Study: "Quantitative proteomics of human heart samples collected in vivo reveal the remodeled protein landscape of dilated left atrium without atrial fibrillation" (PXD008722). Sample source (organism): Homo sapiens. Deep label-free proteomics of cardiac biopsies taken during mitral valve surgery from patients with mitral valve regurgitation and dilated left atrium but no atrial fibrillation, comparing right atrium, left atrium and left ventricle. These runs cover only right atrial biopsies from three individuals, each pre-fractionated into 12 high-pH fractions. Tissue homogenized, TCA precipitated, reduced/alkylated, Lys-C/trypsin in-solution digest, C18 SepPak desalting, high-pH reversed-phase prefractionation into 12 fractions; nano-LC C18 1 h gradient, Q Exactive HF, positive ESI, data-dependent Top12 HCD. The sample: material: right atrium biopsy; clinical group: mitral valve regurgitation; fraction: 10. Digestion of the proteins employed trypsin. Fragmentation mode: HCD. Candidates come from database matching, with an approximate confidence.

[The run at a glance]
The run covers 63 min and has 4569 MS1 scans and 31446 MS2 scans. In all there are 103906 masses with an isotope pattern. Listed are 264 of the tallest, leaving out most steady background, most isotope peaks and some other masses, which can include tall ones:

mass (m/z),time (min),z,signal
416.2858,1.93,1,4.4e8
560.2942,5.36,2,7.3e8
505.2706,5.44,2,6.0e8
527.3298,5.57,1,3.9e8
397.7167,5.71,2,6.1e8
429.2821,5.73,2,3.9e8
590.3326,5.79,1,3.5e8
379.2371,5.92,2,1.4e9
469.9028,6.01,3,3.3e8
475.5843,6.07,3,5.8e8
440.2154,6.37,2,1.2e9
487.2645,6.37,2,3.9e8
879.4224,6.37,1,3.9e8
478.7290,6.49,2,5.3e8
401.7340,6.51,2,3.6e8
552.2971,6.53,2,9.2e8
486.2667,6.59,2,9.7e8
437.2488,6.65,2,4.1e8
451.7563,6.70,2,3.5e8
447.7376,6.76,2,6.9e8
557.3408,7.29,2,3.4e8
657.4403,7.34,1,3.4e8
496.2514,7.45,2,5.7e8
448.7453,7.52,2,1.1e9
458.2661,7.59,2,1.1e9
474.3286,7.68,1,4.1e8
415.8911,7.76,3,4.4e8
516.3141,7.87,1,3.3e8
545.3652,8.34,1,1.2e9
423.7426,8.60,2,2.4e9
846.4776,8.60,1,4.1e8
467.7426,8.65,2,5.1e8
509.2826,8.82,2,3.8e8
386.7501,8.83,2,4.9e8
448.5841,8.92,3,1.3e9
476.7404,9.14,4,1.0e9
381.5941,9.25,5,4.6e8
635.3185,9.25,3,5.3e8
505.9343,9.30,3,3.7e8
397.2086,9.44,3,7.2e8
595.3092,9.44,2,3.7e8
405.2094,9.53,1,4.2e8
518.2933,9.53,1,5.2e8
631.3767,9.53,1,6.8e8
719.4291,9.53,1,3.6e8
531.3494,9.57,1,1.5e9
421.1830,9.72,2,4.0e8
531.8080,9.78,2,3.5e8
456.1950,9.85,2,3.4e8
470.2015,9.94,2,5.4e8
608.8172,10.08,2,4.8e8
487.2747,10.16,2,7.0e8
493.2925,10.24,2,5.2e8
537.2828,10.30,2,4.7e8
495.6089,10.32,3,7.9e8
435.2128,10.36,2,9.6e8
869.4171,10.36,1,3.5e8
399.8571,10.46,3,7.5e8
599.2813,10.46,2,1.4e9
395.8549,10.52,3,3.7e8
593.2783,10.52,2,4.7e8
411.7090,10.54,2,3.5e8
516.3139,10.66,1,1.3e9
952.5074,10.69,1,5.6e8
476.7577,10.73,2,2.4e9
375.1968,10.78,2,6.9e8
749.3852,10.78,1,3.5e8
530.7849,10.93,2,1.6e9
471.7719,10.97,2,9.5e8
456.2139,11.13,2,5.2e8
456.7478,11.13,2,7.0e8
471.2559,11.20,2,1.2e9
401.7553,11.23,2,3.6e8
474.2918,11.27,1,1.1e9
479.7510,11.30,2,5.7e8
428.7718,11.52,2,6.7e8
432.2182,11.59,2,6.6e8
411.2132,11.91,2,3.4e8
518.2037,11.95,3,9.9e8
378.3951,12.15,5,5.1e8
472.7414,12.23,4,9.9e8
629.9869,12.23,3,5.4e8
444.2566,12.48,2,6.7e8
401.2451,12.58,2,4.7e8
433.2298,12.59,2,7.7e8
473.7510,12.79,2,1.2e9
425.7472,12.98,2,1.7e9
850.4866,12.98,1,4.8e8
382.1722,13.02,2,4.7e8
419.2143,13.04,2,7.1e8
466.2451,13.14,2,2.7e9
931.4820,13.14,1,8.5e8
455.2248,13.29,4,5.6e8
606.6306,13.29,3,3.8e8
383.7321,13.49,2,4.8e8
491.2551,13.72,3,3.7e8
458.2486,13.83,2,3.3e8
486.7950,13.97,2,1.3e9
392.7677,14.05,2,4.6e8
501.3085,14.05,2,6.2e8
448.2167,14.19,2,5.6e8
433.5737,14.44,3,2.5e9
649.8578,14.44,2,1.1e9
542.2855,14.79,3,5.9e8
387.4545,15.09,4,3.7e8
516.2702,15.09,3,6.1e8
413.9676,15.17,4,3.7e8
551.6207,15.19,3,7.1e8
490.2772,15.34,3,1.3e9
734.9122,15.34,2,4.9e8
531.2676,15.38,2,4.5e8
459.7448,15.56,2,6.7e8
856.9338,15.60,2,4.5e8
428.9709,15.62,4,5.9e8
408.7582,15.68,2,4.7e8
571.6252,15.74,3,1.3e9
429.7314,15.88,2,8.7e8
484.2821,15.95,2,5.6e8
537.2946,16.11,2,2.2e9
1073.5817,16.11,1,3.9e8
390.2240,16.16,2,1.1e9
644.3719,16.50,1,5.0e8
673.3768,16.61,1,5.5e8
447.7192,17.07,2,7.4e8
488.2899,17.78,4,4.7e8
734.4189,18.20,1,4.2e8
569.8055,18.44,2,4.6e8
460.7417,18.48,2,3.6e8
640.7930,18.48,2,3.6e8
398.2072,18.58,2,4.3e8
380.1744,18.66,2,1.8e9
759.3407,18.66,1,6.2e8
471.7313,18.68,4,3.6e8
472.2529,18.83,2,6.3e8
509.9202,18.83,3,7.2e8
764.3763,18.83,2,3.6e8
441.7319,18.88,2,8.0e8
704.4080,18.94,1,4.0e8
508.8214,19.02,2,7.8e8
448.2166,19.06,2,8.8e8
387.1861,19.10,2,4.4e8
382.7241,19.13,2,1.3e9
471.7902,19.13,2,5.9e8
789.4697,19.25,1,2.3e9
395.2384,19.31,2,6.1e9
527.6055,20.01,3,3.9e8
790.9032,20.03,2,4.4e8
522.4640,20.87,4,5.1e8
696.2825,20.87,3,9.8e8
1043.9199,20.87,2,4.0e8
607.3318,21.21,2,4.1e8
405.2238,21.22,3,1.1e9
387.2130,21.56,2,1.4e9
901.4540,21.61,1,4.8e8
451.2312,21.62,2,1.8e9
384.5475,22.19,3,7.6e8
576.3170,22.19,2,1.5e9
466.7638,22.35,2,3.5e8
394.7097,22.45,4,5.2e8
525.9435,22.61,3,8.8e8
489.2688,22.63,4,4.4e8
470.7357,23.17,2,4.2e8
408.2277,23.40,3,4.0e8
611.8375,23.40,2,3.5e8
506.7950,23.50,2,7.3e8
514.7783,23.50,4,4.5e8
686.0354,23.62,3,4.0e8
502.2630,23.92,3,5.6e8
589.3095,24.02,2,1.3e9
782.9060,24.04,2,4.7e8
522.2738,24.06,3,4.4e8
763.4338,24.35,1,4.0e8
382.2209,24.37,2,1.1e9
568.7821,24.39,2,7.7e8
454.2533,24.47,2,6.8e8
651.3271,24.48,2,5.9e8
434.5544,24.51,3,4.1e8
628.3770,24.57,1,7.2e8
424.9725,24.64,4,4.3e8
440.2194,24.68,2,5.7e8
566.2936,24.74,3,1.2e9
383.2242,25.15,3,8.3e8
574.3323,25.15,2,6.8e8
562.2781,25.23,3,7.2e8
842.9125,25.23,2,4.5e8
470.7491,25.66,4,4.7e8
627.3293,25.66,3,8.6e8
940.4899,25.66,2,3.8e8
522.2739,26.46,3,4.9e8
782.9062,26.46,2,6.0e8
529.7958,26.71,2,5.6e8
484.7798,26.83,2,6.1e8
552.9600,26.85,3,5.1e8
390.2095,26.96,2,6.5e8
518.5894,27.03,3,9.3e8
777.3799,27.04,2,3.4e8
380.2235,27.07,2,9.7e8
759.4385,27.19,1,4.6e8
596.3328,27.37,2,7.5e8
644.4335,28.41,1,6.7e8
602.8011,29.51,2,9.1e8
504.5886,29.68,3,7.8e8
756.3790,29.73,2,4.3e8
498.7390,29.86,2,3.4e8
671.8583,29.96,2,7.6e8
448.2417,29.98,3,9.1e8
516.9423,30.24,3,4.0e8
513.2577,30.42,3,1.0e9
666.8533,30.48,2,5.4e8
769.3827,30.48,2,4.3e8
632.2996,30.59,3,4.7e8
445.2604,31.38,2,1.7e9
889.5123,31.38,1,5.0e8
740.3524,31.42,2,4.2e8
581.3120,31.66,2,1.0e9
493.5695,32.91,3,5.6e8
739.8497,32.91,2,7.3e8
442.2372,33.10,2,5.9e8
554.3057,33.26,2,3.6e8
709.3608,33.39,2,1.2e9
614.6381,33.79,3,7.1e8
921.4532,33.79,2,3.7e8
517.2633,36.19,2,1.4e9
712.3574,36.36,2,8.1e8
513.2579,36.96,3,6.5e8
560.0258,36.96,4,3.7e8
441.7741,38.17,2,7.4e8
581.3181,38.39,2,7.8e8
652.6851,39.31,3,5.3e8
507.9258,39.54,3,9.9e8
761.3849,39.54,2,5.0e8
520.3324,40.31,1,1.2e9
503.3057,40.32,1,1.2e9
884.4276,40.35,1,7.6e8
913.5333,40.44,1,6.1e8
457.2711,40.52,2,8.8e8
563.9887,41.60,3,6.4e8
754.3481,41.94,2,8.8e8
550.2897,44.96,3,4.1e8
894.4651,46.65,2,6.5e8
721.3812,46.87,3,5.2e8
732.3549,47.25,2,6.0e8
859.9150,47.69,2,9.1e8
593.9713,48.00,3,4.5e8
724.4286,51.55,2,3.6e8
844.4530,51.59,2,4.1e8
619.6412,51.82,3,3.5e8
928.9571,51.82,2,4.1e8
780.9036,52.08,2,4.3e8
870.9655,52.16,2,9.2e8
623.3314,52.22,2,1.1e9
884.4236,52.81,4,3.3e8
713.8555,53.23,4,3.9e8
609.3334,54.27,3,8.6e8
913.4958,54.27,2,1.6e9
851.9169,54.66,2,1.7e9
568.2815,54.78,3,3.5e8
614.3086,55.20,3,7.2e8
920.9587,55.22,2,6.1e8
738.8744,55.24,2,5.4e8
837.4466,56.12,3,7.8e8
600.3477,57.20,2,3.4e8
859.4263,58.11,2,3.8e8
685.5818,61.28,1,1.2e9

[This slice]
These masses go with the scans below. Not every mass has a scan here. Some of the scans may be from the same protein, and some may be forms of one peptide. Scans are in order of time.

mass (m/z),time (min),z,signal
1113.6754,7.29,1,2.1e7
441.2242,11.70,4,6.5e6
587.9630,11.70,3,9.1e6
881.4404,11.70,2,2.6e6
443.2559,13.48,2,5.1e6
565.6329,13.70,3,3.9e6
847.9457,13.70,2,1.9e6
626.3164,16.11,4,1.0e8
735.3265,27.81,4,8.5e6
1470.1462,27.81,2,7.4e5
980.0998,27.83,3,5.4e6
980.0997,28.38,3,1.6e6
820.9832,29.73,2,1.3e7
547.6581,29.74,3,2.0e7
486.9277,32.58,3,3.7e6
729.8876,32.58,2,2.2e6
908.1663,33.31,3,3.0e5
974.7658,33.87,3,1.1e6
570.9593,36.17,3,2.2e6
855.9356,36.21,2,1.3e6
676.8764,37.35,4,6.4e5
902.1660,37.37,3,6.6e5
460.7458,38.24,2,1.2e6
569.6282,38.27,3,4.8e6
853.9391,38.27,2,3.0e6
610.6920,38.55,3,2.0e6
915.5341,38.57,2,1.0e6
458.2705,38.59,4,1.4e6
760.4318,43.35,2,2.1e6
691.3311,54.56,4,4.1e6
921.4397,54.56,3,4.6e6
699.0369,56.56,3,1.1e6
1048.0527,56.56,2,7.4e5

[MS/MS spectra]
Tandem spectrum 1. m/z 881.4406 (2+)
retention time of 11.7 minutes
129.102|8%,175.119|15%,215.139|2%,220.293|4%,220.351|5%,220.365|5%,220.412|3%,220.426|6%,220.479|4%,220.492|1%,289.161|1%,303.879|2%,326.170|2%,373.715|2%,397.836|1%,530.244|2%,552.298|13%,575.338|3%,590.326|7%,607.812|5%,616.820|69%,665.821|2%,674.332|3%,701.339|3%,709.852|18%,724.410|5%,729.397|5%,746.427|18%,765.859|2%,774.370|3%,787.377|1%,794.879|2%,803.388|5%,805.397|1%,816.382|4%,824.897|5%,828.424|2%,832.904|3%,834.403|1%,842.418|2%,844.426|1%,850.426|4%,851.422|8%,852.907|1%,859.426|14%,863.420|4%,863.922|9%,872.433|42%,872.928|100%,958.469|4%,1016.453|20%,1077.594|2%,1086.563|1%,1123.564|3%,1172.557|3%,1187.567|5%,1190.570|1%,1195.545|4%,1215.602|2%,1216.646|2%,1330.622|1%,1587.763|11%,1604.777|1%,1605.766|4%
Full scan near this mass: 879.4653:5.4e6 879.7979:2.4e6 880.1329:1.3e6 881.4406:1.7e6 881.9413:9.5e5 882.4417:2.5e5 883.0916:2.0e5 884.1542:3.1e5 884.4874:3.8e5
Putative IDs:
- ITEADEKNDRTSLNR: very strong
Source protein: Large ribosomal subunit protein mL46 (MRPL46, Q9H2W6)
Annotated peaks:
175.12 y1+
215.14 b2+
289.16 y2+
326.17 b3-H2O+
530.24 b5+
552.30 y9++
590.33 y5+
607.81 y10-H2O++
616.82 y10++
665.82 y11-NH3++
674.33 y11++
701.34 y12-NH3++
709.85 y12++
729.40 y6-NH3+
746.43 y6+
765.86 y13-NH3++
774.37 y13++
787.38 b7+
816.38 y14-NH3++
824.90 y14++
844.43 y7-NH3+
872.43 p-H2O++
872.93 p-NH3++
958.47 y8-NH3+
1016.45 b9+
1086.56 y9-NH3+
1172.56 b10+
1215.60 y10-NH3+
1330.62 y11-NH3+
1587.76 b14+

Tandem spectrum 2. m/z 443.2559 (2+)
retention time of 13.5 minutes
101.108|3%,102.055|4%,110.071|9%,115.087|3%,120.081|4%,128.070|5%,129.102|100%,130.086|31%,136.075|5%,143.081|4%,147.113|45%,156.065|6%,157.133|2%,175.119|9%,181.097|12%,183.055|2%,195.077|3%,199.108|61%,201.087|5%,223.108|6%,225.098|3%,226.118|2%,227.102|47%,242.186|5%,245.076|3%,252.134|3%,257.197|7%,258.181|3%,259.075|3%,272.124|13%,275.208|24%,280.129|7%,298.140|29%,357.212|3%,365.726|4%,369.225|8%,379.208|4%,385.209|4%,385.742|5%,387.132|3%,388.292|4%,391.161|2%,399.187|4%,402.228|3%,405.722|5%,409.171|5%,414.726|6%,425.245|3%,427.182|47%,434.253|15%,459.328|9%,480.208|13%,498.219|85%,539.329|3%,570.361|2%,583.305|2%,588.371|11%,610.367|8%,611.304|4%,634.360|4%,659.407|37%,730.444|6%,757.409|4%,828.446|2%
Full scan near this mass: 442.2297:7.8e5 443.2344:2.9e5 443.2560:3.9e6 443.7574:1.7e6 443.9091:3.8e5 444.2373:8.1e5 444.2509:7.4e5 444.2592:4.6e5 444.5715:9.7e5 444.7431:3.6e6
Putative IDs:
- (+42.01)-PSAEALKK: moderate
- (+42.01)-PSAEAKLK: very weak
Annotated peaks, assuming the first:
101.11 K immonium
102.06 E immonium
129.10 y1-H2O+
130.09 y1-NH3+
147.11 y1+
199.11 a2+
201.09 internal AE
227.10 b2+
242.19 internal LK
257.20 y2-H2O+
258.18 y2-NH3+
272.12 internal AEA
275.21 y2+
280.13 b3-H2O+
298.14 b3+
385.21 internal AEAL
388.29 y3+
399.19 a4+
409.17 b4-H2O+
427.18 b4+
434.25 p-H2O++
459.33 y4+
480.21 b5-H2O+
498.22 b5+
570.36 y5-H2O+
583.31 a6+
588.37 y5+
611.30 b6+
659.41 y6+

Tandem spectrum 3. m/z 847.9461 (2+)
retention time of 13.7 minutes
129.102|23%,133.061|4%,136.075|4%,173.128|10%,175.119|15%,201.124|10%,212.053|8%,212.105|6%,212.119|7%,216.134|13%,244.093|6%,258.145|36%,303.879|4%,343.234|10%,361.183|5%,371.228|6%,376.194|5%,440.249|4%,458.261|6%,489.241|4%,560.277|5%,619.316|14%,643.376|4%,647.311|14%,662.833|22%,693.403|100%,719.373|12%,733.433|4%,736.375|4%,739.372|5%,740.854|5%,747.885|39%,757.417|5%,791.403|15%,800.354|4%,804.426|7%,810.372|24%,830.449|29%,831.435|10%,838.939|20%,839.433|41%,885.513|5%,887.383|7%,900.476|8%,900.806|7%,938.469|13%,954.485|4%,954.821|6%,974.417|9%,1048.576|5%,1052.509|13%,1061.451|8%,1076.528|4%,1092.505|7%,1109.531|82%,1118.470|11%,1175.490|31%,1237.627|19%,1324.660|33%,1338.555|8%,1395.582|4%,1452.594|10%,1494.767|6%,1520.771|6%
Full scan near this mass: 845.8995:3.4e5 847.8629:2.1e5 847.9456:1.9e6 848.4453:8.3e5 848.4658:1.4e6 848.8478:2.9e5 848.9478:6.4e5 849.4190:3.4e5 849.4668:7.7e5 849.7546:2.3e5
Putative IDs:
- SLGLSKGNKYSAQGER: very strong
Source protein: Eukaryotic translation elongation factor 1 epsilon-1 (EEF1E1, O43324)
Annotated peaks:
136.08 Y immonium
173.13 a2+
175.12 y1+
201.12 b2+
216.13 internal SK
258.15 b3+
343.23 a4+
361.18 y3+
371.23 b4+
440.25 b5-H2O+
458.26 b5+
489.24 y4+
560.28 y5+
619.32 y11++
643.38 b7+
647.31 y6+
662.83 y12++
719.37 y13++
739.37 y14-NH3++
747.89 y14++
757.42 b8+
804.43 y15++
810.37 y7+
838.94 p-H2O++
839.43 p-NH3++
885.51 b9+
938.47 y8+
1048.58 b10+
1052.51 y9+
1092.51 y10-NH3+
1109.53 y10+
1237.63 y11+
1324.66 y12+
1494.77 y14+
1520.77 b15+

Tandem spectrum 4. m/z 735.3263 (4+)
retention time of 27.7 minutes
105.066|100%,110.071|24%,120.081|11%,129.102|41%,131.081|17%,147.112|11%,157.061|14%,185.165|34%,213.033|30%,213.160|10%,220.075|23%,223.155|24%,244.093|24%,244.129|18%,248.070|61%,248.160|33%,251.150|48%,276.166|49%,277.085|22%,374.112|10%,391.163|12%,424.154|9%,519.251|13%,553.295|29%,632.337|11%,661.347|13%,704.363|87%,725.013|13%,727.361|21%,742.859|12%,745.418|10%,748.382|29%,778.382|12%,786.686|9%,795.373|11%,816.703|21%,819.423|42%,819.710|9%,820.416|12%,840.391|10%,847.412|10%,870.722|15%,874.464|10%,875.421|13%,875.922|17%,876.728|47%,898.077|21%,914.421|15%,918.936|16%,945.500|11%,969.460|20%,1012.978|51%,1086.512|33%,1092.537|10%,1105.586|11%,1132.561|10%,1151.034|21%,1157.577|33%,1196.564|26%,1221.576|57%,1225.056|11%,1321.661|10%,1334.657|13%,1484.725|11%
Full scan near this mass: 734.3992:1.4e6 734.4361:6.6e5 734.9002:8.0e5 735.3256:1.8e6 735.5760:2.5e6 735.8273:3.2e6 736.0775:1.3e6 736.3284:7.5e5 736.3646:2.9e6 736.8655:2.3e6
Putative IDs:
- SC(+57.02)SGVM(+15.99)EFSTSGHAYTDTGKASGNLETK: very strong
Source protein: a variant or close relative of Non-selective voltage-gated ion channel VDAC3 (VDAC3, Q9Y277)
Annotated peaks:
110.07 H immonium
120.08 F immonium
129.10 y1-H2O+
147.11 y1+
220.08 a2+
244.13 internal SGV
248.07 b2+
248.16 y2+
374.11 b4-H2O+
391.16 internal SGVM(+15.99)
424.15 internal M(+15.99)EF
553.30 y11++
661.35 y6+
742.86 y14++
748.38 y7+
778.38 y15++
816.70 y23+++
819.42 y8+
875.42 y17++
875.92 y17++ M+1
918.94 y18++
969.46 y19++
1012.98 y20++
1086.51 y21++
1105.59 y11+
1151.03 y22++
1321.66 y13+
1484.73 y14+

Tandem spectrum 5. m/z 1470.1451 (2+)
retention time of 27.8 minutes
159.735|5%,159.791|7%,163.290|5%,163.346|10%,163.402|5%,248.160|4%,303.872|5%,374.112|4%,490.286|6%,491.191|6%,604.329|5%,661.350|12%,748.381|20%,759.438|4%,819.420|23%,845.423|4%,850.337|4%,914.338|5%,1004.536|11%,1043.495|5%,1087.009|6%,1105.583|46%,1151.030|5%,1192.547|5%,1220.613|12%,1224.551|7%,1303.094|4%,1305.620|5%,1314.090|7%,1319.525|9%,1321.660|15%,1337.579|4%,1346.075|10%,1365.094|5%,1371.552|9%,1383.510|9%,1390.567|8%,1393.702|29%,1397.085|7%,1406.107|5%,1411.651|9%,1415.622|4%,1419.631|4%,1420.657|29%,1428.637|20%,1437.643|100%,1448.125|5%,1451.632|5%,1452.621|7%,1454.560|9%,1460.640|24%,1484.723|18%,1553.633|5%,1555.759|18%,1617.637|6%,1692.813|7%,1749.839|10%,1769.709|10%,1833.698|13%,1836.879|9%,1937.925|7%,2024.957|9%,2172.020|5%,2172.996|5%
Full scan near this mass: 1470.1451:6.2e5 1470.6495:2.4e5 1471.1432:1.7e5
Putative IDs:
- SC(+57.02)SGVM(+15.99)EFSTSGHAYTDTGKASGNLETK picked at isotope +1: very strong
Source protein: a variant or close relative of Non-selective voltage-gated ion channel VDAC3 (VDAC3, Q9Y277)
Annotated peaks:
248.16 y2+
374.11 b4-H2O+
490.29 y4+
491.19 b5+
604.33 y5+
661.35 y6+
748.38 y7+
819.42 y8+
850.34 b8-CH4SO+
914.34 b8+
1004.54 y10+
1105.58 y11+
1151.03 y22++
1192.55 y23-CH4SO++
1220.61 y12+
1224.55 y23++
1319.53 b13-CH4SO+
1321.66 y13+
1346.08 b26++
1390.57 b14-CH4SO+
1437.64 p-CH4SO++
1454.56 b14+
1460.64 p-H2O++
1484.72 y14+
1553.63 b15-CH4SO+
1555.76 y15+
1617.64 b15+
1692.81 y16+
1749.84 y17+
1769.71 b17-CH4SO+
1833.70 b17+
1836.88 y18+
1937.93 y19+
2024.96 y20+
2172.02 y21+

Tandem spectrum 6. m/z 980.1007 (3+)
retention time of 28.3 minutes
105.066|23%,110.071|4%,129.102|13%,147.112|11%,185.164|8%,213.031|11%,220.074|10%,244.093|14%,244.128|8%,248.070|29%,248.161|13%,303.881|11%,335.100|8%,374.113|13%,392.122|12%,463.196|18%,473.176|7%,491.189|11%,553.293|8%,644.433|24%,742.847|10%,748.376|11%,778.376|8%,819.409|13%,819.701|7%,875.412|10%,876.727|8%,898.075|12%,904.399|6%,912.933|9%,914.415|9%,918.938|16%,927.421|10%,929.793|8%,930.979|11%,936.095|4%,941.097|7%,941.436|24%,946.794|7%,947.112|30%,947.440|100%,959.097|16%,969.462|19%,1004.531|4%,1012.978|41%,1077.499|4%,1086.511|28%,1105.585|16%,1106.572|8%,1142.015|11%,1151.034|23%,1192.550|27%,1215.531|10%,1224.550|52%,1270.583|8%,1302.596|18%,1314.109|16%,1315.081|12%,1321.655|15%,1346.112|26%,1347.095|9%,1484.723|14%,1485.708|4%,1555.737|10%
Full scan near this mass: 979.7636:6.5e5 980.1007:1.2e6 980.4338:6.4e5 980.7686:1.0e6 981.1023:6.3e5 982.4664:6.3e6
Same neutral mass as scan 4, at another charge. Recurring here: scan 4's y14+, y15++, y17++, y18++, y19++, y20++, y21++ and y22++.
Putative IDs:
- SC(+57.02)SGVM(+15.99)EFSTSGHAYTDTGKASGNLETK: very strong
Source protein: a variant or close relative of Non-selective voltage-gated ion channel VDAC3 (VDAC3, Q9Y277)
Annotated peaks:
110.07 H immonium
129.10 y1-H2O+
147.11 y1+
220.07 a2+
244.13 internal SGV
248.07 b2+
248.16 y2+
335.10 b3+
374.11 b4-H2O+
392.12 b4+
463.20 a5+
473.18 b5-H2O+
491.19 b5+
553.29 y11++
748.38 y7+
778.38 y15++
819.41 y8+
875.41 y17++
918.94 y18++
969.46 y19++
1004.53 y10+
1012.98 y20++
1077.50 y21-H2O++
1086.51 y21++
1105.59 y11+
1142.02 y22-H2O++
1151.03 y22++
1192.55 y23-CH4SO++
1215.53 y23-H2O++
1224.55 y23++
1302.60 y25++
1314.11 y26-CH4SO++
1321.66 y13+
1346.11 y26++
1484.72 y14+
1555.74 y15+

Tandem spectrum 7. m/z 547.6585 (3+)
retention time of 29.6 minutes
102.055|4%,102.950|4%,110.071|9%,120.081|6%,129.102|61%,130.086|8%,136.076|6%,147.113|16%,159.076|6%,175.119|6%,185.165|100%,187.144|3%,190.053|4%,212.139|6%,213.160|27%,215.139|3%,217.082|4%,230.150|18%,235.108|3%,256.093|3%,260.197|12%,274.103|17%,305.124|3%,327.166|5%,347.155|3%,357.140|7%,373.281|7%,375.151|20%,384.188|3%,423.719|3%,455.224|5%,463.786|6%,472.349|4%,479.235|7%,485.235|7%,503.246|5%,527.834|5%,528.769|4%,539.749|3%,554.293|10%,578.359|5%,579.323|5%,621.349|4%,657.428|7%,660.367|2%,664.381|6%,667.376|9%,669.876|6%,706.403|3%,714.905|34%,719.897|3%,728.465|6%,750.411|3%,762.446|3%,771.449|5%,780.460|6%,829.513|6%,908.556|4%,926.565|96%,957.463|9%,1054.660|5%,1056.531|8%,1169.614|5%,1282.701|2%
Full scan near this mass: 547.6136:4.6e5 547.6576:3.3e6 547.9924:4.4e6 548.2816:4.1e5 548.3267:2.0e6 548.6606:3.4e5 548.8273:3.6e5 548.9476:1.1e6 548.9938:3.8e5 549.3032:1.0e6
Putative IDs:
- VITGDTKPTAGQVLLK: very strong
Source protein: ABC-type organic anion transporter ABCA8 (ABCA8, O94911)
Annotated peaks:
129.10 y1-H2O+
130.09 y1-NH3+
147.11 y1+
159.08 internal TG
185.17 a2+
187.14 y3++
212.14 internal TK-H2O
213.16 b2+
215.14 internal IT
217.08 internal DT
230.15 internal TK
256.09 internal TGD-H2O
260.20 y2+
274.10 internal TGD
327.17 internal PTAG
373.28 y3+
375.15 internal TGDT
455.22 internal PTAGQ
463.79 y9++
472.35 y4+
527.83 y10++
554.29 internal PTAGQV
578.36 y11++
657.43 y6+
664.38 y13++
714.91 y14++
728.47 y7+
762.45 y15-H2O++
771.45 y15++
829.51 y8+
908.56 y9-H2O+
926.57 y9+
1054.66 y10+
1169.61 b12+

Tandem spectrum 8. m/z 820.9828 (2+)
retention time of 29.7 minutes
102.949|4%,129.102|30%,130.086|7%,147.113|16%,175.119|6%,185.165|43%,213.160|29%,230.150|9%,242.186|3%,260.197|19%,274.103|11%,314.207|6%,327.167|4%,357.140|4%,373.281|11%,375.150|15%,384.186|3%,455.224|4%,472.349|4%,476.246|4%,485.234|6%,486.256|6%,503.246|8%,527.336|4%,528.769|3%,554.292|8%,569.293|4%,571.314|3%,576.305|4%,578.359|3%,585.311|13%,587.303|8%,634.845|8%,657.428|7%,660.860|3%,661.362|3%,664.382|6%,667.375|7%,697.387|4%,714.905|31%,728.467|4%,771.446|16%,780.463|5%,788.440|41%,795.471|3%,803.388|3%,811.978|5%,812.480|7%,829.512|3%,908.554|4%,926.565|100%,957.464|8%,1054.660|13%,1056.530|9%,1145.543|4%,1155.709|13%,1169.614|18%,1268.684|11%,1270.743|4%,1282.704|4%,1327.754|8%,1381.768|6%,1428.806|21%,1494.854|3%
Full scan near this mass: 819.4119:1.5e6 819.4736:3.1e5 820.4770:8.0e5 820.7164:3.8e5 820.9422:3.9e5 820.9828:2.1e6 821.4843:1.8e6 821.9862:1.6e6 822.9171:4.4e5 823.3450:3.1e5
Same neutral mass as scan 7, at another charge and at about the same time. The peaks in common include scan 7's y7+, y8+, y9+, y10+, y11++, y13++, y14++ and y15++.
Putative IDs:
- VITGDTKPTAGQVLLK: very strong
Source protein: ABC-type organic anion transporter ABCA8 (ABCA8, O94911)
Annotated peaks:
129.10 y1-H2O+
130.09 y1-NH3+
147.11 y1+
185.17 a2+
213.16 b2+
230.15 internal TK
242.19 y2-H2O+
260.20 y2+
274.10 internal TGD
314.21 b3+
327.17 internal PTAG
373.28 y3+
375.15 internal TGDT
455.22 internal PTAGQ
472.35 y4+
486.26 b5+
554.29 internal PTAGQV
569.29 b6-H2O+
576.31 b12-H2O++
578.36 y11++
585.31 b12++
587.30 b6+
634.85 b13++
657.43 y6+
664.38 y13++
697.39 b7-H2O+
714.91 y14++
728.47 y7+
771.45 y15++
811.98 p-H2O++
812.48 p-H2O++ M+1
829.51 y8+
908.55 y9-H2O+
926.57 y9+
1054.66 y10+
1155.71 y11+
1169.61 b12+
1268.68 b13+
1270.74 y12+
1327.75 y13+
1381.77 b14+
1428.81 y14+
1494.85 b15+

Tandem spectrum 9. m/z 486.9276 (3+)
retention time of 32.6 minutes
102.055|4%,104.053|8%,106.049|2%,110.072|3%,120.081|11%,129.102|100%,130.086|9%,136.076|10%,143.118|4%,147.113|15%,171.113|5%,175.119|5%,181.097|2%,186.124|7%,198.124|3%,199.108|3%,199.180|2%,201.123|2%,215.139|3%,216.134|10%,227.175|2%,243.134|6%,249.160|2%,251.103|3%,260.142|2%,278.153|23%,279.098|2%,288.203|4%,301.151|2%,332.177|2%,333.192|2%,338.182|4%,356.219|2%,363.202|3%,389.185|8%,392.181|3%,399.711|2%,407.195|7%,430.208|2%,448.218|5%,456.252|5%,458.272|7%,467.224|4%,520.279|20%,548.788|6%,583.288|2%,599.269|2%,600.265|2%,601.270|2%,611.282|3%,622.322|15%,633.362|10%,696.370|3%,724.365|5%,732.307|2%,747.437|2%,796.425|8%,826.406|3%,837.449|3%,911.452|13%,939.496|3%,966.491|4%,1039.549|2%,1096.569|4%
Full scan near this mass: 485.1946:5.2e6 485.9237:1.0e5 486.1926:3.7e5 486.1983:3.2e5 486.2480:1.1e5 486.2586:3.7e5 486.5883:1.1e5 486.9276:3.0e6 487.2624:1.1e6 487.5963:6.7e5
Putative IDs:
- SKFGKDYLLEMK: very strong
Source protein: ABC-type organic anion transporter ABCA8 (ABCA8, O94911) (or a close relative)
Annotated peaks:
102.06 E immonium
104.05 M immonium
120.08 F immonium
129.10 y1-H2O+
130.09 y1-NH3+
136.08 Y immonium
147.11 y1+
186.12 internal GK
198.12 b2-H2O+
199.11 b2-NH3+
199.18 internal LL-CO
215.14 internal LE-CO
216.13 b2+
227.18 internal LL
243.13 internal LE
251.10 internal DY-CO
260.14 y2-H2O+
278.15 y2+
279.10 internal DY
301.15 internal GKD
332.18 b6++
333.19 internal KFG
356.22 internal LLE
363.20 b3+
389.19 y3-H2O+
392.18 internal DYL
407.20 y3+
448.22 internal FGKD
520.28 y4+
548.79 y9++
622.32 y10++
633.36 y5+
796.43 y6+
826.41 b7+
911.45 y7+
939.50 b8+
1039.55 y8+
1096.57 y9+

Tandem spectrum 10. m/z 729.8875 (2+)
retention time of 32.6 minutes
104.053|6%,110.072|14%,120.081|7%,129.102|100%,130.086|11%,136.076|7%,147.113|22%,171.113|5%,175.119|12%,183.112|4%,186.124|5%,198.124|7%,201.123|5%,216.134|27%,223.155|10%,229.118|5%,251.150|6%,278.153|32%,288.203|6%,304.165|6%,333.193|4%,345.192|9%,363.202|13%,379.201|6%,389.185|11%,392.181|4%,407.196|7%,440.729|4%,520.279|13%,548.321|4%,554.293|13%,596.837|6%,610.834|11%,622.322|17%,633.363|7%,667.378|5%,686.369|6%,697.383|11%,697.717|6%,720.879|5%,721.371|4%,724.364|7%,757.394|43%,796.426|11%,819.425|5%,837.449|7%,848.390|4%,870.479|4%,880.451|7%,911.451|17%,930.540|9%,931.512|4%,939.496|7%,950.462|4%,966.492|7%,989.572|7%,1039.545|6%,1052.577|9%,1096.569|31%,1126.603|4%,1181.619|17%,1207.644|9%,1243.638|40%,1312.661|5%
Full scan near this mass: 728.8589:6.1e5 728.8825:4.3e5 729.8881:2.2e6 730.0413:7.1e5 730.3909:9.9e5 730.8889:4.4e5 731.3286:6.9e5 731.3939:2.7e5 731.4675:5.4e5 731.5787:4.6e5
The same neutral mass as scan 9, in a different charge state and at about the same time. The peaks in common include that scan's y3+, y4+, y5+, y6+, y7+, y8+, y9+ and y10++.
Putative IDs:
- SKFGKDYLLEMK: very strong
Source protein: ABC-type organic anion transporter ABCA8 (ABCA8, O94911) (or a close relative)
Annotated peaks:
104.05 M immonium
120.08 F immonium
129.10 y1-H2O+
130.09 y1-NH3+
136.08 Y immonium
147.11 y1+
186.12 internal GK
198.12 b2-H2O+
216.13 b2+
278.15 y2+
333.19 internal KFG
345.19 b3-H2O+
363.20 b3+
389.19 y3-H2O+
392.18 internal DYL
407.20 y3+
520.28 y4+
548.32 b5+
622.32 y10++
633.36 y5+
686.37 y11++
720.88 p-H2O++
721.37 p-NH3++
796.43 y6+
911.45 y7+
939.50 b8+
1039.55 y8+
1052.58 b9+
1096.57 y9+
1181.62 b10+
1243.64 y10+
1312.66 b11+

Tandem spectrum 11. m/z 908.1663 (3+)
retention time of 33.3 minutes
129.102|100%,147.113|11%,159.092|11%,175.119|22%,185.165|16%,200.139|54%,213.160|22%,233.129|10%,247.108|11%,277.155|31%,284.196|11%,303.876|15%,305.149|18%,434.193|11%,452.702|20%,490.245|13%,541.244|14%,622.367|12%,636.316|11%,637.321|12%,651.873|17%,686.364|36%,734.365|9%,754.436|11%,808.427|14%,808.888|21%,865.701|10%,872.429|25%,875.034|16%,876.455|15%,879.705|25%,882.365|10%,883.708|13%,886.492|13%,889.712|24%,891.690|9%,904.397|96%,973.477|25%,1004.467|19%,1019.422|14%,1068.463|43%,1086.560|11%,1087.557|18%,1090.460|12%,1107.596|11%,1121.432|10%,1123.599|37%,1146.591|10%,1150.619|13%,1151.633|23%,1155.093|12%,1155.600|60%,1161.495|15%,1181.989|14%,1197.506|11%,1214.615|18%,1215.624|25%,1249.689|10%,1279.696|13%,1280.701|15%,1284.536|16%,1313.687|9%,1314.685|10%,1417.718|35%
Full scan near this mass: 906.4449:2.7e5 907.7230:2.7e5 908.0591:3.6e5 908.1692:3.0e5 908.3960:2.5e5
Putative IDs:
- VLAKPQNTAEVQKVQLTGEPVPM(+15.99)AR picked at isotope +2: strong
Source protein: Poliovirus receptor (PVR, P15151)
Annotated peaks:
175.12 y1+
185.17 a2+
213.16 b2+
284.20 b3+
490.25 y4+
622.37 y6-CH4SO+
686.36 y6+
808.43 y8-CH4SO+
872.43 y8+
973.48 y9+
1086.56 y10+
1087.56 y10+ M+1
1146.59 y21-NH3++
1150.62 y11-CH4SO+
1151.63 b11+
1155.09 y21++
1155.60 y21++ M+1
1214.62 y11+
1215.62 y11+ M+1
1249.69 y12-CH4SO+
1279.70 b12+
1280.70 b12+ M+1
1313.69 y12+
1314.69 y12+ M+1

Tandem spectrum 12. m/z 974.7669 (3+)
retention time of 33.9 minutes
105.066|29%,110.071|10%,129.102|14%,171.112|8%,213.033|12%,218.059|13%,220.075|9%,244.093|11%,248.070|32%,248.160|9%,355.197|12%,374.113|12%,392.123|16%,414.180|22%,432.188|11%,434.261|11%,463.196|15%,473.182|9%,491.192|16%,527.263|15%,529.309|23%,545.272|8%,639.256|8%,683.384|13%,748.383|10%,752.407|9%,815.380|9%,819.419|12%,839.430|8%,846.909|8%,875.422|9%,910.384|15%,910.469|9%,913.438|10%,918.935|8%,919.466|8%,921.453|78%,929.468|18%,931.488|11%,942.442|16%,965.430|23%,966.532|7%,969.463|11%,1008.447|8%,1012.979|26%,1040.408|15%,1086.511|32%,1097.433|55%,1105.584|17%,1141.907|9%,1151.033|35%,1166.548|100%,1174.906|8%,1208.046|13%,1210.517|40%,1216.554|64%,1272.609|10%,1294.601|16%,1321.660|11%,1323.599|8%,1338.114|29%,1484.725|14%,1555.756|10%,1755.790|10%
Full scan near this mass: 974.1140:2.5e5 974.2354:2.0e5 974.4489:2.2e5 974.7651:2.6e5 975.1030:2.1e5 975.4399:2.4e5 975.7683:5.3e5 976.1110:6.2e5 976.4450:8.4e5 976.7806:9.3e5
Compared with scan 4, the neutral mass is about 16.00 Da lighter. Shared peaks include that scan's y13+, y14+, y17++, y18++, y19++, y20++, y21++ and y22++.
Putative IDs:
- SC(+57.02)SGVMEFSTSGHAYTDTGKASGNLETK: very strong
Source protein: a variant or close relative of Non-selective voltage-gated ion channel VDAC3 (VDAC3, Q9Y277)
Annotated peaks:
110.07 H immonium
129.10 y1-H2O+
220.08 a2+
248.07 b2+
248.16 y2+
374.11 b4-H2O+
392.12 b4+
463.20 a5+
473.18 b5-H2O+
491.19 b5+
748.38 y7+
819.42 y8+
846.91 y16++
875.42 y17++
918.94 y18++
969.46 y19++
1012.98 y20++
1086.51 y21++
1105.58 y11+
1151.03 y22++
1208.05 y23-NH3++
1216.55 y23++
1294.60 y25++
1321.66 y13+
1338.11 y26++
1484.73 y14+
1555.76 y15+

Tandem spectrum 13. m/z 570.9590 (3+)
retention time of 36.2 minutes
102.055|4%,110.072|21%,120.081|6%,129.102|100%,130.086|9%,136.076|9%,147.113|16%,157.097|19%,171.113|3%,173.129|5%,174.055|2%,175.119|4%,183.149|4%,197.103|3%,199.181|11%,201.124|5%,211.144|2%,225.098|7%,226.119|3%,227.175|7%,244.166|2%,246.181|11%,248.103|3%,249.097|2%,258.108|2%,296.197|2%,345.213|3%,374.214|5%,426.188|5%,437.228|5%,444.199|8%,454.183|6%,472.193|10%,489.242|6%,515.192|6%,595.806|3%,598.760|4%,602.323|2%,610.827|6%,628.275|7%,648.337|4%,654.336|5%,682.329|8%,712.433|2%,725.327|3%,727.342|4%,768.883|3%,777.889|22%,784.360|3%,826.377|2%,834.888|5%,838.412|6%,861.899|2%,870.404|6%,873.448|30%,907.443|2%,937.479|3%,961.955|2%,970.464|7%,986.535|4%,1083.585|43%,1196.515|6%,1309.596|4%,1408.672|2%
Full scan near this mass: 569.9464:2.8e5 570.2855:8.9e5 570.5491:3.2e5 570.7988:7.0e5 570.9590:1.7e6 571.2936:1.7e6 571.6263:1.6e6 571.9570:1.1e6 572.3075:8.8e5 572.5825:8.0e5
Putative IDs:
- GVGW(+3.99)SHPLPQC(+57.02)EIVK: strong
Source protein: C4b-binding protein alpha chain (C4BPA, P04003)
Annotated peaks:
102.06 E immonium
110.07 H immonium
129.10 a2+
130.09 y1-NH3+
147.11 y1+
157.10 b2+
183.15 internal PL-CO
197.10 internal SH-CO
211.14 internal PL
225.10 internal SH
226.12 internal PQ
246.18 y2+
248.10 internal GW(+3.99)
437.23 y7++
472.19 internal GW(+3.99)SH
515.19 internal PQC(+57.02)E
610.83 y10++
628.28 internal PQC(+57.02)EI
648.34 y5+
654.34 y11++
725.33 internal PLPQC(+57.02)E
727.34 internal PQC(+57.02)EIV
768.88 y13-H2O++
777.89 y13++
838.41 b8+
873.45 y7+
986.54 y8+
1083.59 y9+

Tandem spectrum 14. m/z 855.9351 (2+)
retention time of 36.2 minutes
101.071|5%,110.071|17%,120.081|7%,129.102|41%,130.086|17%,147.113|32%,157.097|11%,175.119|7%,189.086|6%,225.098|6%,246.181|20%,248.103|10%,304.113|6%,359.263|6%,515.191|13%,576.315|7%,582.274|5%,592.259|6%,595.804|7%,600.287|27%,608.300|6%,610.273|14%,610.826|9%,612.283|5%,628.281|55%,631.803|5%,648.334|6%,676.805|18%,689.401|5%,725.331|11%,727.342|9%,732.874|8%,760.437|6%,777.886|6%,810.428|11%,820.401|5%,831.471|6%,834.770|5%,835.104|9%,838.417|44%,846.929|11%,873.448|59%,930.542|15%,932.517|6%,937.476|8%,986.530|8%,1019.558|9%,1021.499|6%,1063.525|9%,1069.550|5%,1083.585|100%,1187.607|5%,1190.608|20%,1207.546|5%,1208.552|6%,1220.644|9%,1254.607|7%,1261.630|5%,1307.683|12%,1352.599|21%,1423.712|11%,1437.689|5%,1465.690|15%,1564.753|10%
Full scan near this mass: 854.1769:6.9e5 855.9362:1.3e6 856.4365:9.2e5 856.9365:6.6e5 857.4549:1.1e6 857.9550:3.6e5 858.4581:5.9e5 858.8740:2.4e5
Same neutral mass as scan 13, at another charge and at about the same time. The peaks in common include that scan's y1+, y2+, y5+, y7+, y8+, y9+, y10++ and y13++.
Putative IDs:
- GVGW(+3.99)SHPLPQC(+57.02)EIVK: strong
Source protein: C4b-binding protein alpha chain (C4BPA, P04003)
Annotated peaks:
101.07 Q immonium
110.07 H immonium
129.10 a2+
130.09 y1-NH3+
147.11 y1+
157.10 b2+
225.10 internal SH
246.18 y2+
248.10 internal GW(+3.99)
359.26 y3+
515.19 internal PQC(+57.02)E
600.29 a6+
610.27 b6-H2O+
610.83 y10++
612.28 b11++
628.28 b6+
648.33 y5+
676.81 b12++
725.33 b7+
727.34 internal PQC(+57.02)EIV
777.89 y13++
810.43 a8+
820.40 b8-H2O+
838.42 b8+
846.93 p-H2O++
873.45 y7+
986.53 y8+
1063.53 b10+
1083.59 y9+
1220.64 y10+
1307.68 y11+
1352.60 b12+
1437.69 a13+
1465.69 b13+
1564.75 b14+

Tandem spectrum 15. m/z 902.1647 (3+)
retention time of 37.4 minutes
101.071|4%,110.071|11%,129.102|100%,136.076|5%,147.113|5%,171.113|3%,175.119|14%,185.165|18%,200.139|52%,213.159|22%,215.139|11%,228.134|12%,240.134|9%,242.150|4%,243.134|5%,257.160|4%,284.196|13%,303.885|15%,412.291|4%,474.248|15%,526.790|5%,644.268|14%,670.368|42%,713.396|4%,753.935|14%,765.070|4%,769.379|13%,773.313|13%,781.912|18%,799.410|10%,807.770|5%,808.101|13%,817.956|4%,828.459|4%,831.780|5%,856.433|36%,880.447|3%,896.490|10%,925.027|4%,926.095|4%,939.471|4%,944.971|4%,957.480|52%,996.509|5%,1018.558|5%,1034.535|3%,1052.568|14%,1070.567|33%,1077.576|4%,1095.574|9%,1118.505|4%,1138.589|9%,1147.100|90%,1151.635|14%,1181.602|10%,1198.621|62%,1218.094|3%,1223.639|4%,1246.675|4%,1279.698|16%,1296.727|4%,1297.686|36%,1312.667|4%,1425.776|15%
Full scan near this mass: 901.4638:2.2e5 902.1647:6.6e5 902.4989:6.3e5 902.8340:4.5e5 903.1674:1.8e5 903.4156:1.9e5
Putative IDs:
- VLAKPQNTAEVQKVQLTGEPVPMAR: very strong
Source protein: Poliovirus receptor (PVR, P15151)
Annotated peaks:
101.07 Q immonium
175.12 y1+
185.17 a2+
200.14 internal AK
213.16 b2+
215.14 internal LT
228.13 internal VQ
242.15 internal QL
257.16 internal QK
284.20 b3+
412.29 b4+
474.25 y4+
526.79 b10++
670.37 y6+
713.40 y13++
753.94 b14++
799.41 y7+
807.77 y22+++
808.10 y22+++ M+1
817.96 b15++
856.43 y8+
896.49 p-NH3+++
925.03 b17++
939.47 y9-H2O+
957.48 y9+
1034.54 y19++
1052.57 b10+
1070.57 y10+
1138.59 y21-NH3++
1147.10 y21++
1151.64 b11+
1181.60 y11-NH3+
1198.62 y11+
1246.68 y23++
1279.70 b12+
1297.69 y12+
1425.78 y13+

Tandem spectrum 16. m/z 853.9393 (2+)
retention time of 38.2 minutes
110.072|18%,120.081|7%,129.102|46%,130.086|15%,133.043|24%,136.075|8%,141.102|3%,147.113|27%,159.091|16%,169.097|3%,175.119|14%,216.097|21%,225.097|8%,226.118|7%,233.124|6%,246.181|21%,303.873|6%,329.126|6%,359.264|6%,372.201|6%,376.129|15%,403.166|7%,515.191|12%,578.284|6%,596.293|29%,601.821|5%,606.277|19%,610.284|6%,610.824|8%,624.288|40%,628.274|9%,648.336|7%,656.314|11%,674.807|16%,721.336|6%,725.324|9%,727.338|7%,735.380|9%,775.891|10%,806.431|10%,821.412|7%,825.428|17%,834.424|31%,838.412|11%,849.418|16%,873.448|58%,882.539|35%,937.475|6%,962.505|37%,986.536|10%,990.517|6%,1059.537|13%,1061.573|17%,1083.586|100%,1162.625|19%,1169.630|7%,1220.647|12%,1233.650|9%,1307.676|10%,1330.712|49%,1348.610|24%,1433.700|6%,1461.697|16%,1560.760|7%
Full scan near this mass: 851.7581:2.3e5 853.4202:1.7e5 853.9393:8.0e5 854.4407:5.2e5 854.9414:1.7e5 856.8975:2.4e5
Compared with scan 13, this peptide measures about 3.99 Da lighter. The peaks in common include that scan's y1+, y2+, y5+, y7+, y8+, y9+ and y10++. Shifted by that mass, divided by the ion's charge: that scan's b8+ to 834.42, y13++ to 775.89.
Putative IDs:
- GVGWSHPLPQC(+57.02)EIVK: very strong
Source protein: C4b-binding protein alpha chain (C4BPA, P04003)
Annotated peaks:
110.07 H immonium
129.10 a2+
130.09 y1-NH3+
133.04 C(cam) immonium
147.11 y1+
159.09 W immonium
225.10 internal SH
226.12 internal PQ
246.18 y2+
359.26 y3+
403.17 internal C(+57.02)EI
515.19 internal PQC(+57.02)E
596.29 a6+
601.82 y10-H2O++
606.28 b6-H2O+
610.28 b11++
610.82 y10++
624.29 b6+
628.27 internal PQC(+57.02)EI
648.34 y5+
674.81 b12++
721.34 b7+
725.32 internal PLPQC(+57.02)E
775.89 y13++
806.43 a8+
825.43 y14++
834.42 b8+
873.45 y7+
986.54 y8+
1059.54 b10+
1083.59 y9+
1220.65 y10+
1307.68 y11+
1348.61 b12+
1433.70 a13+
1461.70 b13+
1560.76 b14+

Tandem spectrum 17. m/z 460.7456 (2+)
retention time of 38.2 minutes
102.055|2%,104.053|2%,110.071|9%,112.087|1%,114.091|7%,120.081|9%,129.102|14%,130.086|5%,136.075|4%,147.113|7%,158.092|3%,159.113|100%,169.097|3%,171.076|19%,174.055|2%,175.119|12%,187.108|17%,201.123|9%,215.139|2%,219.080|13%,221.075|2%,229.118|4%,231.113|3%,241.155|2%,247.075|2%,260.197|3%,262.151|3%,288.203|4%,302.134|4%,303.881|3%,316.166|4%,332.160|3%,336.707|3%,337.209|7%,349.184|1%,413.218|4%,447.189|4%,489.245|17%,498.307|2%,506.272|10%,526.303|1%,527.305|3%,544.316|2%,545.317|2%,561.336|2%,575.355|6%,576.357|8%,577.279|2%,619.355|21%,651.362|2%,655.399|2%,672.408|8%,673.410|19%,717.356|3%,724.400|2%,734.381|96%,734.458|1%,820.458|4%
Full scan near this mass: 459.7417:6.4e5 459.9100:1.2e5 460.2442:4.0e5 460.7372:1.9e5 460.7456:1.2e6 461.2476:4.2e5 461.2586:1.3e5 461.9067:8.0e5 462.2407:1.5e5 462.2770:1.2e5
Putative IDs:
- SVDIW(+31.99)LR: strong
Source protein: Poliovirus receptor (PVR, P15151)
Annotated peaks:
112.09 R-NH3 immonium
158.09 y1-NH3+
159.11 a2+
169.10 b2-H2O+
175.12 y1+
187.11 b2+
201.12 internal DI-CO
229.12 internal DI
288.20 y2+
302.13 b3+
332.16 internal IW(+31.99)
447.19 internal DIW(+31.99)
489.25 y3-NH3+
506.27 y3+
619.36 y4+
717.36 y5-NH3+
734.38 y5+

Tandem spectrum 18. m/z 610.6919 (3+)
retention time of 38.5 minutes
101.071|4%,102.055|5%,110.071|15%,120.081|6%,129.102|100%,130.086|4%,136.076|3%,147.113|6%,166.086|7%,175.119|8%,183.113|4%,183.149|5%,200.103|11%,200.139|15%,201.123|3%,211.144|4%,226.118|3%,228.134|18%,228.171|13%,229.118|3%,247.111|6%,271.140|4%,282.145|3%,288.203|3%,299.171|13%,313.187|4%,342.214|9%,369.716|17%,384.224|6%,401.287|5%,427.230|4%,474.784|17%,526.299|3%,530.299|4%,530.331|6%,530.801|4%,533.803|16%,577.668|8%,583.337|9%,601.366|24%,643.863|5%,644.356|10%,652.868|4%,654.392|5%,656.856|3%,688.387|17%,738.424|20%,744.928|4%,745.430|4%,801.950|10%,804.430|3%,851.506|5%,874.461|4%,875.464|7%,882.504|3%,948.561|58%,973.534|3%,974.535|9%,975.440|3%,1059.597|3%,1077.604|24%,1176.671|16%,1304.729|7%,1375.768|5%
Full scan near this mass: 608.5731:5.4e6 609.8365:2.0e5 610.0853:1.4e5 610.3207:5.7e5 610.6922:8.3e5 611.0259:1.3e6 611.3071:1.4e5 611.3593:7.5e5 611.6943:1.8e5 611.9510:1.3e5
Putative IDs:
- VKNLAQVEPLHAEILR: very strong
Source protein: ABC-type organic anion transporter ABCA8 (ABCA8, O94911)
Annotated peaks:
101.07 Q immonium
102.06 E immonium
110.07 H immonium
175.12 y1+
200.10 internal AQ
200.14 internal NL-CO
201.12 internal VE-CO
211.14 b2-NH3+
228.13 internal NL
228.17 b2+
229.12 internal VE
288.20 y2+
299.17 internal NLA
313.19 internal LAQ
342.21 b3+
369.72 y6++
401.29 y3+
427.23 internal NLAQ
474.78 y8++
530.30 y9-H2O++
530.33 y4+
530.80 y9-H2O++ M+1
577.67 y15+++
601.37 y5+
643.86 y11-H2O++
644.36 y11-NH3++
652.87 y11++
654.39 b6+
688.39 y12++
738.42 y6+
744.93 y13++
745.43 y13++ M+1
801.95 y14++
851.51 y7+
882.50 b8+
948.56 y8+
1059.60 y9-H2O+
1077.60 y9+
1176.67 y10+
1304.73 y11+
1375.77 y12+

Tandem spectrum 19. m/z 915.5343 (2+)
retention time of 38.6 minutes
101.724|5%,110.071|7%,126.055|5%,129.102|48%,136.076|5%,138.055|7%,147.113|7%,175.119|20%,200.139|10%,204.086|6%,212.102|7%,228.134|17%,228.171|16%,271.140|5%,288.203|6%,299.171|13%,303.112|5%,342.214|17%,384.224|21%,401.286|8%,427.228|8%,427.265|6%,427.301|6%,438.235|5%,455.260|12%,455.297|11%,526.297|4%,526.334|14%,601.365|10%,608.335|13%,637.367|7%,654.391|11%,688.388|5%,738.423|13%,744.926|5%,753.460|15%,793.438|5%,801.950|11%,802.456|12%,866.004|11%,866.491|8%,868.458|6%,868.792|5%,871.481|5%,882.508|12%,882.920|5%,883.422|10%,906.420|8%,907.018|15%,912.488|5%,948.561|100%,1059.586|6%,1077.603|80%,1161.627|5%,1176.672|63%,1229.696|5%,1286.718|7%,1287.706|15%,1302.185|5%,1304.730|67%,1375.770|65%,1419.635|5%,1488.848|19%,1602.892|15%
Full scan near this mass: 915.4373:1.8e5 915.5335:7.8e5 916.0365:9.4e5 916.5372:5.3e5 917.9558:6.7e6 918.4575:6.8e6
Same neutral mass as scan 18, in a different charge state and at about the same time. The peaks in common include that scan's y8+, y9+, y10+, y11+, y12+, y12++, y13++ and y14++.
Putative IDs:
- VKNLAQVEPLHAEILR: very strong
Source protein: ABC-type organic anion transporter ABCA8 (ABCA8, O94911)
Annotated peaks:
110.07 H immonium
175.12 y1+
200.14 internal NL-CO
228.13 internal NL
228.17 b2+
288.20 y2+
299.17 internal NLA
342.21 b3+
401.29 y3+
427.23 internal NLAQ
427.27 internal KNLA
427.30 a4+
455.30 b4+
526.33 b5+
601.37 y5+
637.37 b6-NH3+
654.39 b6+
688.39 y12++
738.42 y6+
744.93 y13++
753.46 b7+
793.44 y14-NH3++
801.95 y14++
802.46 y14++ M+1
866.00 y15++
882.51 b8+
907.02 p-NH3++
948.56 y8+
1059.59 y9-H2O+
1077.60 y9+
1176.67 y10+
1229.70 b11+
1286.72 y11-H2O+
1287.71 y11-NH3+
1304.73 y11+
1375.77 y12+
1488.85 y13+
1602.89 y14+

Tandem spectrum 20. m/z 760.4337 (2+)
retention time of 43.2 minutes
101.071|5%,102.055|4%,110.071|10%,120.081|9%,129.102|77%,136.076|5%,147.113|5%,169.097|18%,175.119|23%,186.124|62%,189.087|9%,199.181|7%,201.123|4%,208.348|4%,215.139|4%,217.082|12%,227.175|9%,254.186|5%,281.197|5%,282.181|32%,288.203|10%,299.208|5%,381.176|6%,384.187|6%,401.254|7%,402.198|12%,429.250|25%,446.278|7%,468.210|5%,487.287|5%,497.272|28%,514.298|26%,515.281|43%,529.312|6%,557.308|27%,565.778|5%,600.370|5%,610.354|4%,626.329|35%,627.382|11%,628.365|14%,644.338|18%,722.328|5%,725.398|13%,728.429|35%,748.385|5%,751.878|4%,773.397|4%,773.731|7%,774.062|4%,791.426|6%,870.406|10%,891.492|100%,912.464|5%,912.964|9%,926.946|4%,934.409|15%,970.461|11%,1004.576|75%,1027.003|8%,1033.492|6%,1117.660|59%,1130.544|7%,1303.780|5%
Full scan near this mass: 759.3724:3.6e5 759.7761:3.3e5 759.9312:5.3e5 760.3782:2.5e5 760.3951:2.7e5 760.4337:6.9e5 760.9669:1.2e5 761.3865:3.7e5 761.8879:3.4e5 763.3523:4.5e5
Putative IDs:
- SEGKLIYTLPLER picked at isotope +1: very strong
Source protein: ABC-type organic anion transporter ABCA8 (ABCA8, O94911)
Annotated peaks:
102.06 E immonium
136.08 Y immonium
175.12 y1+
186.12 internal GK
189.09 a2+
199.18 internal LI-CO
215.14 internal TL
217.08 b2+
227.18 internal LI
299.21 internal GKL
384.19 b4-H2O+
402.20 b4+
487.29 a5+
497.27 b5-H2O+
514.30 y4+
515.28 b5+
600.37 a6+
610.35 b6-H2O+
627.38 y5+
628.37 b6+
728.43 y6+
791.43 b7+
891.49 y7+
1004.58 y8+
1117.66 y9+

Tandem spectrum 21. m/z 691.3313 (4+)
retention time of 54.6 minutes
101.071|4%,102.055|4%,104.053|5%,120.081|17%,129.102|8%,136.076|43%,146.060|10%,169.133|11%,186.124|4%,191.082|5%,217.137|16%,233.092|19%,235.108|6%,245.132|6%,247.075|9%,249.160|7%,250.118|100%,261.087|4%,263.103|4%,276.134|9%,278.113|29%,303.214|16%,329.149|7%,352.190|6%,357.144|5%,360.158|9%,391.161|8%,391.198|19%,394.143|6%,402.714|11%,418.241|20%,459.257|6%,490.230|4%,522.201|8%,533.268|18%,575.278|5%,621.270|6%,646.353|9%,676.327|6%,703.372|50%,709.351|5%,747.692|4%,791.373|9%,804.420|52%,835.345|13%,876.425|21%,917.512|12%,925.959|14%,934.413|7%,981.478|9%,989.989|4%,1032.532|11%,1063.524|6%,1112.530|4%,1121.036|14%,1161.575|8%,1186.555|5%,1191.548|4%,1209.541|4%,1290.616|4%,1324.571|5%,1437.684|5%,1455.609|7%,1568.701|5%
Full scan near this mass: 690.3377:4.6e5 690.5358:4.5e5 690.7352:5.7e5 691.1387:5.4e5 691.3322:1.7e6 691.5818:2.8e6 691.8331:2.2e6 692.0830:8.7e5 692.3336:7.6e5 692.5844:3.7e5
Putative IDs:
- NYIMDFQVGKEFEEDLTGIDDRK: very strong
Source protein: Retinol-binding protein 1 (RBP1, P09455)
Annotated peaks:
101.07 Q immonium
102.06 E immonium
104.05 M immonium
120.08 F immonium
129.10 y1-H2O+
136.08 Y immonium
186.12 internal GK
217.14 internal IM-CO
235.11 internal DF-CO
245.13 internal IM
247.08 internal MD
250.12 a2+
261.09 b2-NH3+
263.10 internal DF
276.13 internal FQ
278.11 b2+
303.21 y2+
352.19 y6++
360.16 internal IMD
391.16 internal DFQ
391.20 b3+
394.14 internal MDF
402.71 y7++
418.24 y3+
459.26 y8++
490.23 internal DFQV
522.20 internal MDFQ
533.27 y4+
646.35 y5+
703.37 y6+
709.35 y18+++
747.69 y19+++
791.37 y20+++
804.42 y7+
876.43 y15++
917.51 y8+
925.96 y16++
981.48 y17-NH3++
989.99 y17++
1032.53 y9+
1063.52 y18++
1112.53 y19-NH3++
1121.04 y19++
1161.58 y10+
1186.56 y20++
1290.62 y11+
1437.68 y12+

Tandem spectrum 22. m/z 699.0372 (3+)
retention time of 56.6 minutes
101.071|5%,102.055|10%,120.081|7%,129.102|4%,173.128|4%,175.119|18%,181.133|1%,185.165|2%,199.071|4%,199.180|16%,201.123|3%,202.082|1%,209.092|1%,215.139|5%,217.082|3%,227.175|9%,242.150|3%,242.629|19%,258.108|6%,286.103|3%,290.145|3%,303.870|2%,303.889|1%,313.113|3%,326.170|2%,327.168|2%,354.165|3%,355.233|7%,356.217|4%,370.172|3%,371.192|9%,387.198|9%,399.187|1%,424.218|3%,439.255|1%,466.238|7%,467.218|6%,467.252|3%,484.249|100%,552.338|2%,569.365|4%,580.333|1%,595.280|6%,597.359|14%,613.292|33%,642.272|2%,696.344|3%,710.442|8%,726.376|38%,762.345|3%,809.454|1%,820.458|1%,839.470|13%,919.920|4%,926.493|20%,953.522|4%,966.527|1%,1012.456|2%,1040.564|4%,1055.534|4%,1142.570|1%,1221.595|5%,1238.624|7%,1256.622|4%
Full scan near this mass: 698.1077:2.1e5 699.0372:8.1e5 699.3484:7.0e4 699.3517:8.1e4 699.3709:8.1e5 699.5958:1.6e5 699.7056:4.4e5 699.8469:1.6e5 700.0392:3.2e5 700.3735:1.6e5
Putative IDs:
- LLQEILENSESLLEPPDR: very strong
Source protein: Junctophilin-2 (JPH2, Q9BR39)
Annotated peaks:
101.07 Q immonium
102.06 E immonium
173.13 internal SL-CO
175.12 y1+
199.07 internal SE-H2O
199.18 a2+
201.12 internal SL
202.08 internal NS
217.08 internal SE
227.18 b2+
242.15 internal LQ
242.63 y4++
258.11 internal QE
290.15 y2+
355.23 b3+
356.22 internal EIL
370.17 y3-NH3+
371.19 internal LQE
387.20 y3+
466.24 y4-H2O+
467.25 b4-NH3+
484.25 y4+
569.37 a5+
580.33 b5-NH3+
595.28 y5-H2O+
597.36 b5+
613.29 y5+
710.44 b6+
726.38 y6+
926.49 y8+
953.52 b8+
1040.56 b9+
1055.53 y9+
1142.57 y10+
1238.62 b11-H2O+

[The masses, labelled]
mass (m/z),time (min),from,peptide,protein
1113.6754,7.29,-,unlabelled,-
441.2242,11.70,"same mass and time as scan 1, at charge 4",ITEADEKNDRTSLNR,MRPL46
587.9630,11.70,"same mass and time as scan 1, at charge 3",ITEADEKNDRTSLNR,MRPL46
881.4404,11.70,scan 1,ITEADEKNDRTSLNR,MRPL46
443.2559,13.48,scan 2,(+42.01)-PSAEALKK (uncertain),-
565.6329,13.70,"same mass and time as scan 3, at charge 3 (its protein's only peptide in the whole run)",SLGLSKGNKYSAQGER,EEF1E1 (rests on one peptide)
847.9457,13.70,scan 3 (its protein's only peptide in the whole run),SLGLSKGNKYSAQGER,EEF1E1 (rests on one peptide)
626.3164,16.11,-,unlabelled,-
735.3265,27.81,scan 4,SC(+57.02)SGVM(+15.99)EFSTSGHAYTDTGKASGNLETK,a variant or close relative of VDAC3
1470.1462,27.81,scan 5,SC(+57.02)SGVM(+15.99)EFSTSGHAYTDTGKASGNLETK picked at isotope +1,a variant or close relative of VDAC3
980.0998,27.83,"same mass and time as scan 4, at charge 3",SC(+57.02)SGVM(+15.99)EFSTSGHAYTDTGKASGNLETK,a variant or close relative of VDAC3
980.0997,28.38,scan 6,SC(+57.02)SGVM(+15.99)EFSTSGHAYTDTGKASGNLETK,a variant or close relative of VDAC3
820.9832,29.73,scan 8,VITGDTKPTAGQVLLK,ABCA8
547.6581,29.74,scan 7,VITGDTKPTAGQVLLK,ABCA8
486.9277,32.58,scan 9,SKFGKDYLLEMK,ABCA8 (or a close relative)
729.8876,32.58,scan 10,SKFGKDYLLEMK,ABCA8 (or a close relative)
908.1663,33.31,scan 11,VLAKPQNTAEVQKVQLTGEPVPM(+15.99)AR picked at isotope +2,PVR
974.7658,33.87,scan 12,SC(+57.02)SGVMEFSTSGHAYTDTGKASGNLETK,a variant or close relative of VDAC3
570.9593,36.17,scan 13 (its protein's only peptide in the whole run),GVGW(+3.99)SHPLPQC(+57.02)EIVK,C4BPA (rests on one peptide)
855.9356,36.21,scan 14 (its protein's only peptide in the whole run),GVGW(+3.99)SHPLPQC(+57.02)EIVK,C4BPA (rests on one peptide)
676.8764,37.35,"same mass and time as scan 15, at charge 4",VLAKPQNTAEVQKVQLTGEPVPMAR,PVR
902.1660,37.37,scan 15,VLAKPQNTAEVQKVQLTGEPVPMAR,PVR
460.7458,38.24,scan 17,SVDIW(+31.99)LR,PVR
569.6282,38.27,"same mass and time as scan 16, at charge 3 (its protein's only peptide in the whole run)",GVGWSHPLPQC(+57.02)EIVK,C4BPA (rests on one peptide)
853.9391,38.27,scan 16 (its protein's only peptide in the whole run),GVGWSHPLPQC(+57.02)EIVK,C4BPA (rests on one peptide)
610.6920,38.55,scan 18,VKNLAQVEPLHAEILR,ABCA8
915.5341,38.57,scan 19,VKNLAQVEPLHAEILR,ABCA8
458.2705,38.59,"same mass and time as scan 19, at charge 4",VKNLAQVEPLHAEILR,ABCA8
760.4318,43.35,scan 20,SEGKLIYTLPLER picked at isotope +1,ABCA8
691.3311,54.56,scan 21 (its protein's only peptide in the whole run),NYIMDFQVGKEFEEDLTGIDDRK,RBP1 (rests on one peptide)
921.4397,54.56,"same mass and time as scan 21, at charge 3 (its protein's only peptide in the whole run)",NYIMDFQVGKEFEEDLTGIDDRK,RBP1 (rests on one peptide)
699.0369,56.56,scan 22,LLQEILENSESLLEPPDR,JPH2
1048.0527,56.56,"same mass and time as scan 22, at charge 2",LLQEILENSESLLEPPDR,JPH2

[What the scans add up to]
- Scans 7, 8, 9, 10, 18, 19 and 20: 4 peptides of ABC-type organic anion transporter ABCA8 (ABCA8, O94911). These scans cover residues 742-754, 1335-1350 and 1507-1534 of its 1621 residues. 1 of the peptides could also come from a close relative.
- Scans 11, 15 and 17: 2 peptides of Poliovirus receptor (PVR, P15151). These scans cover residues 134-165 of its 417 residues.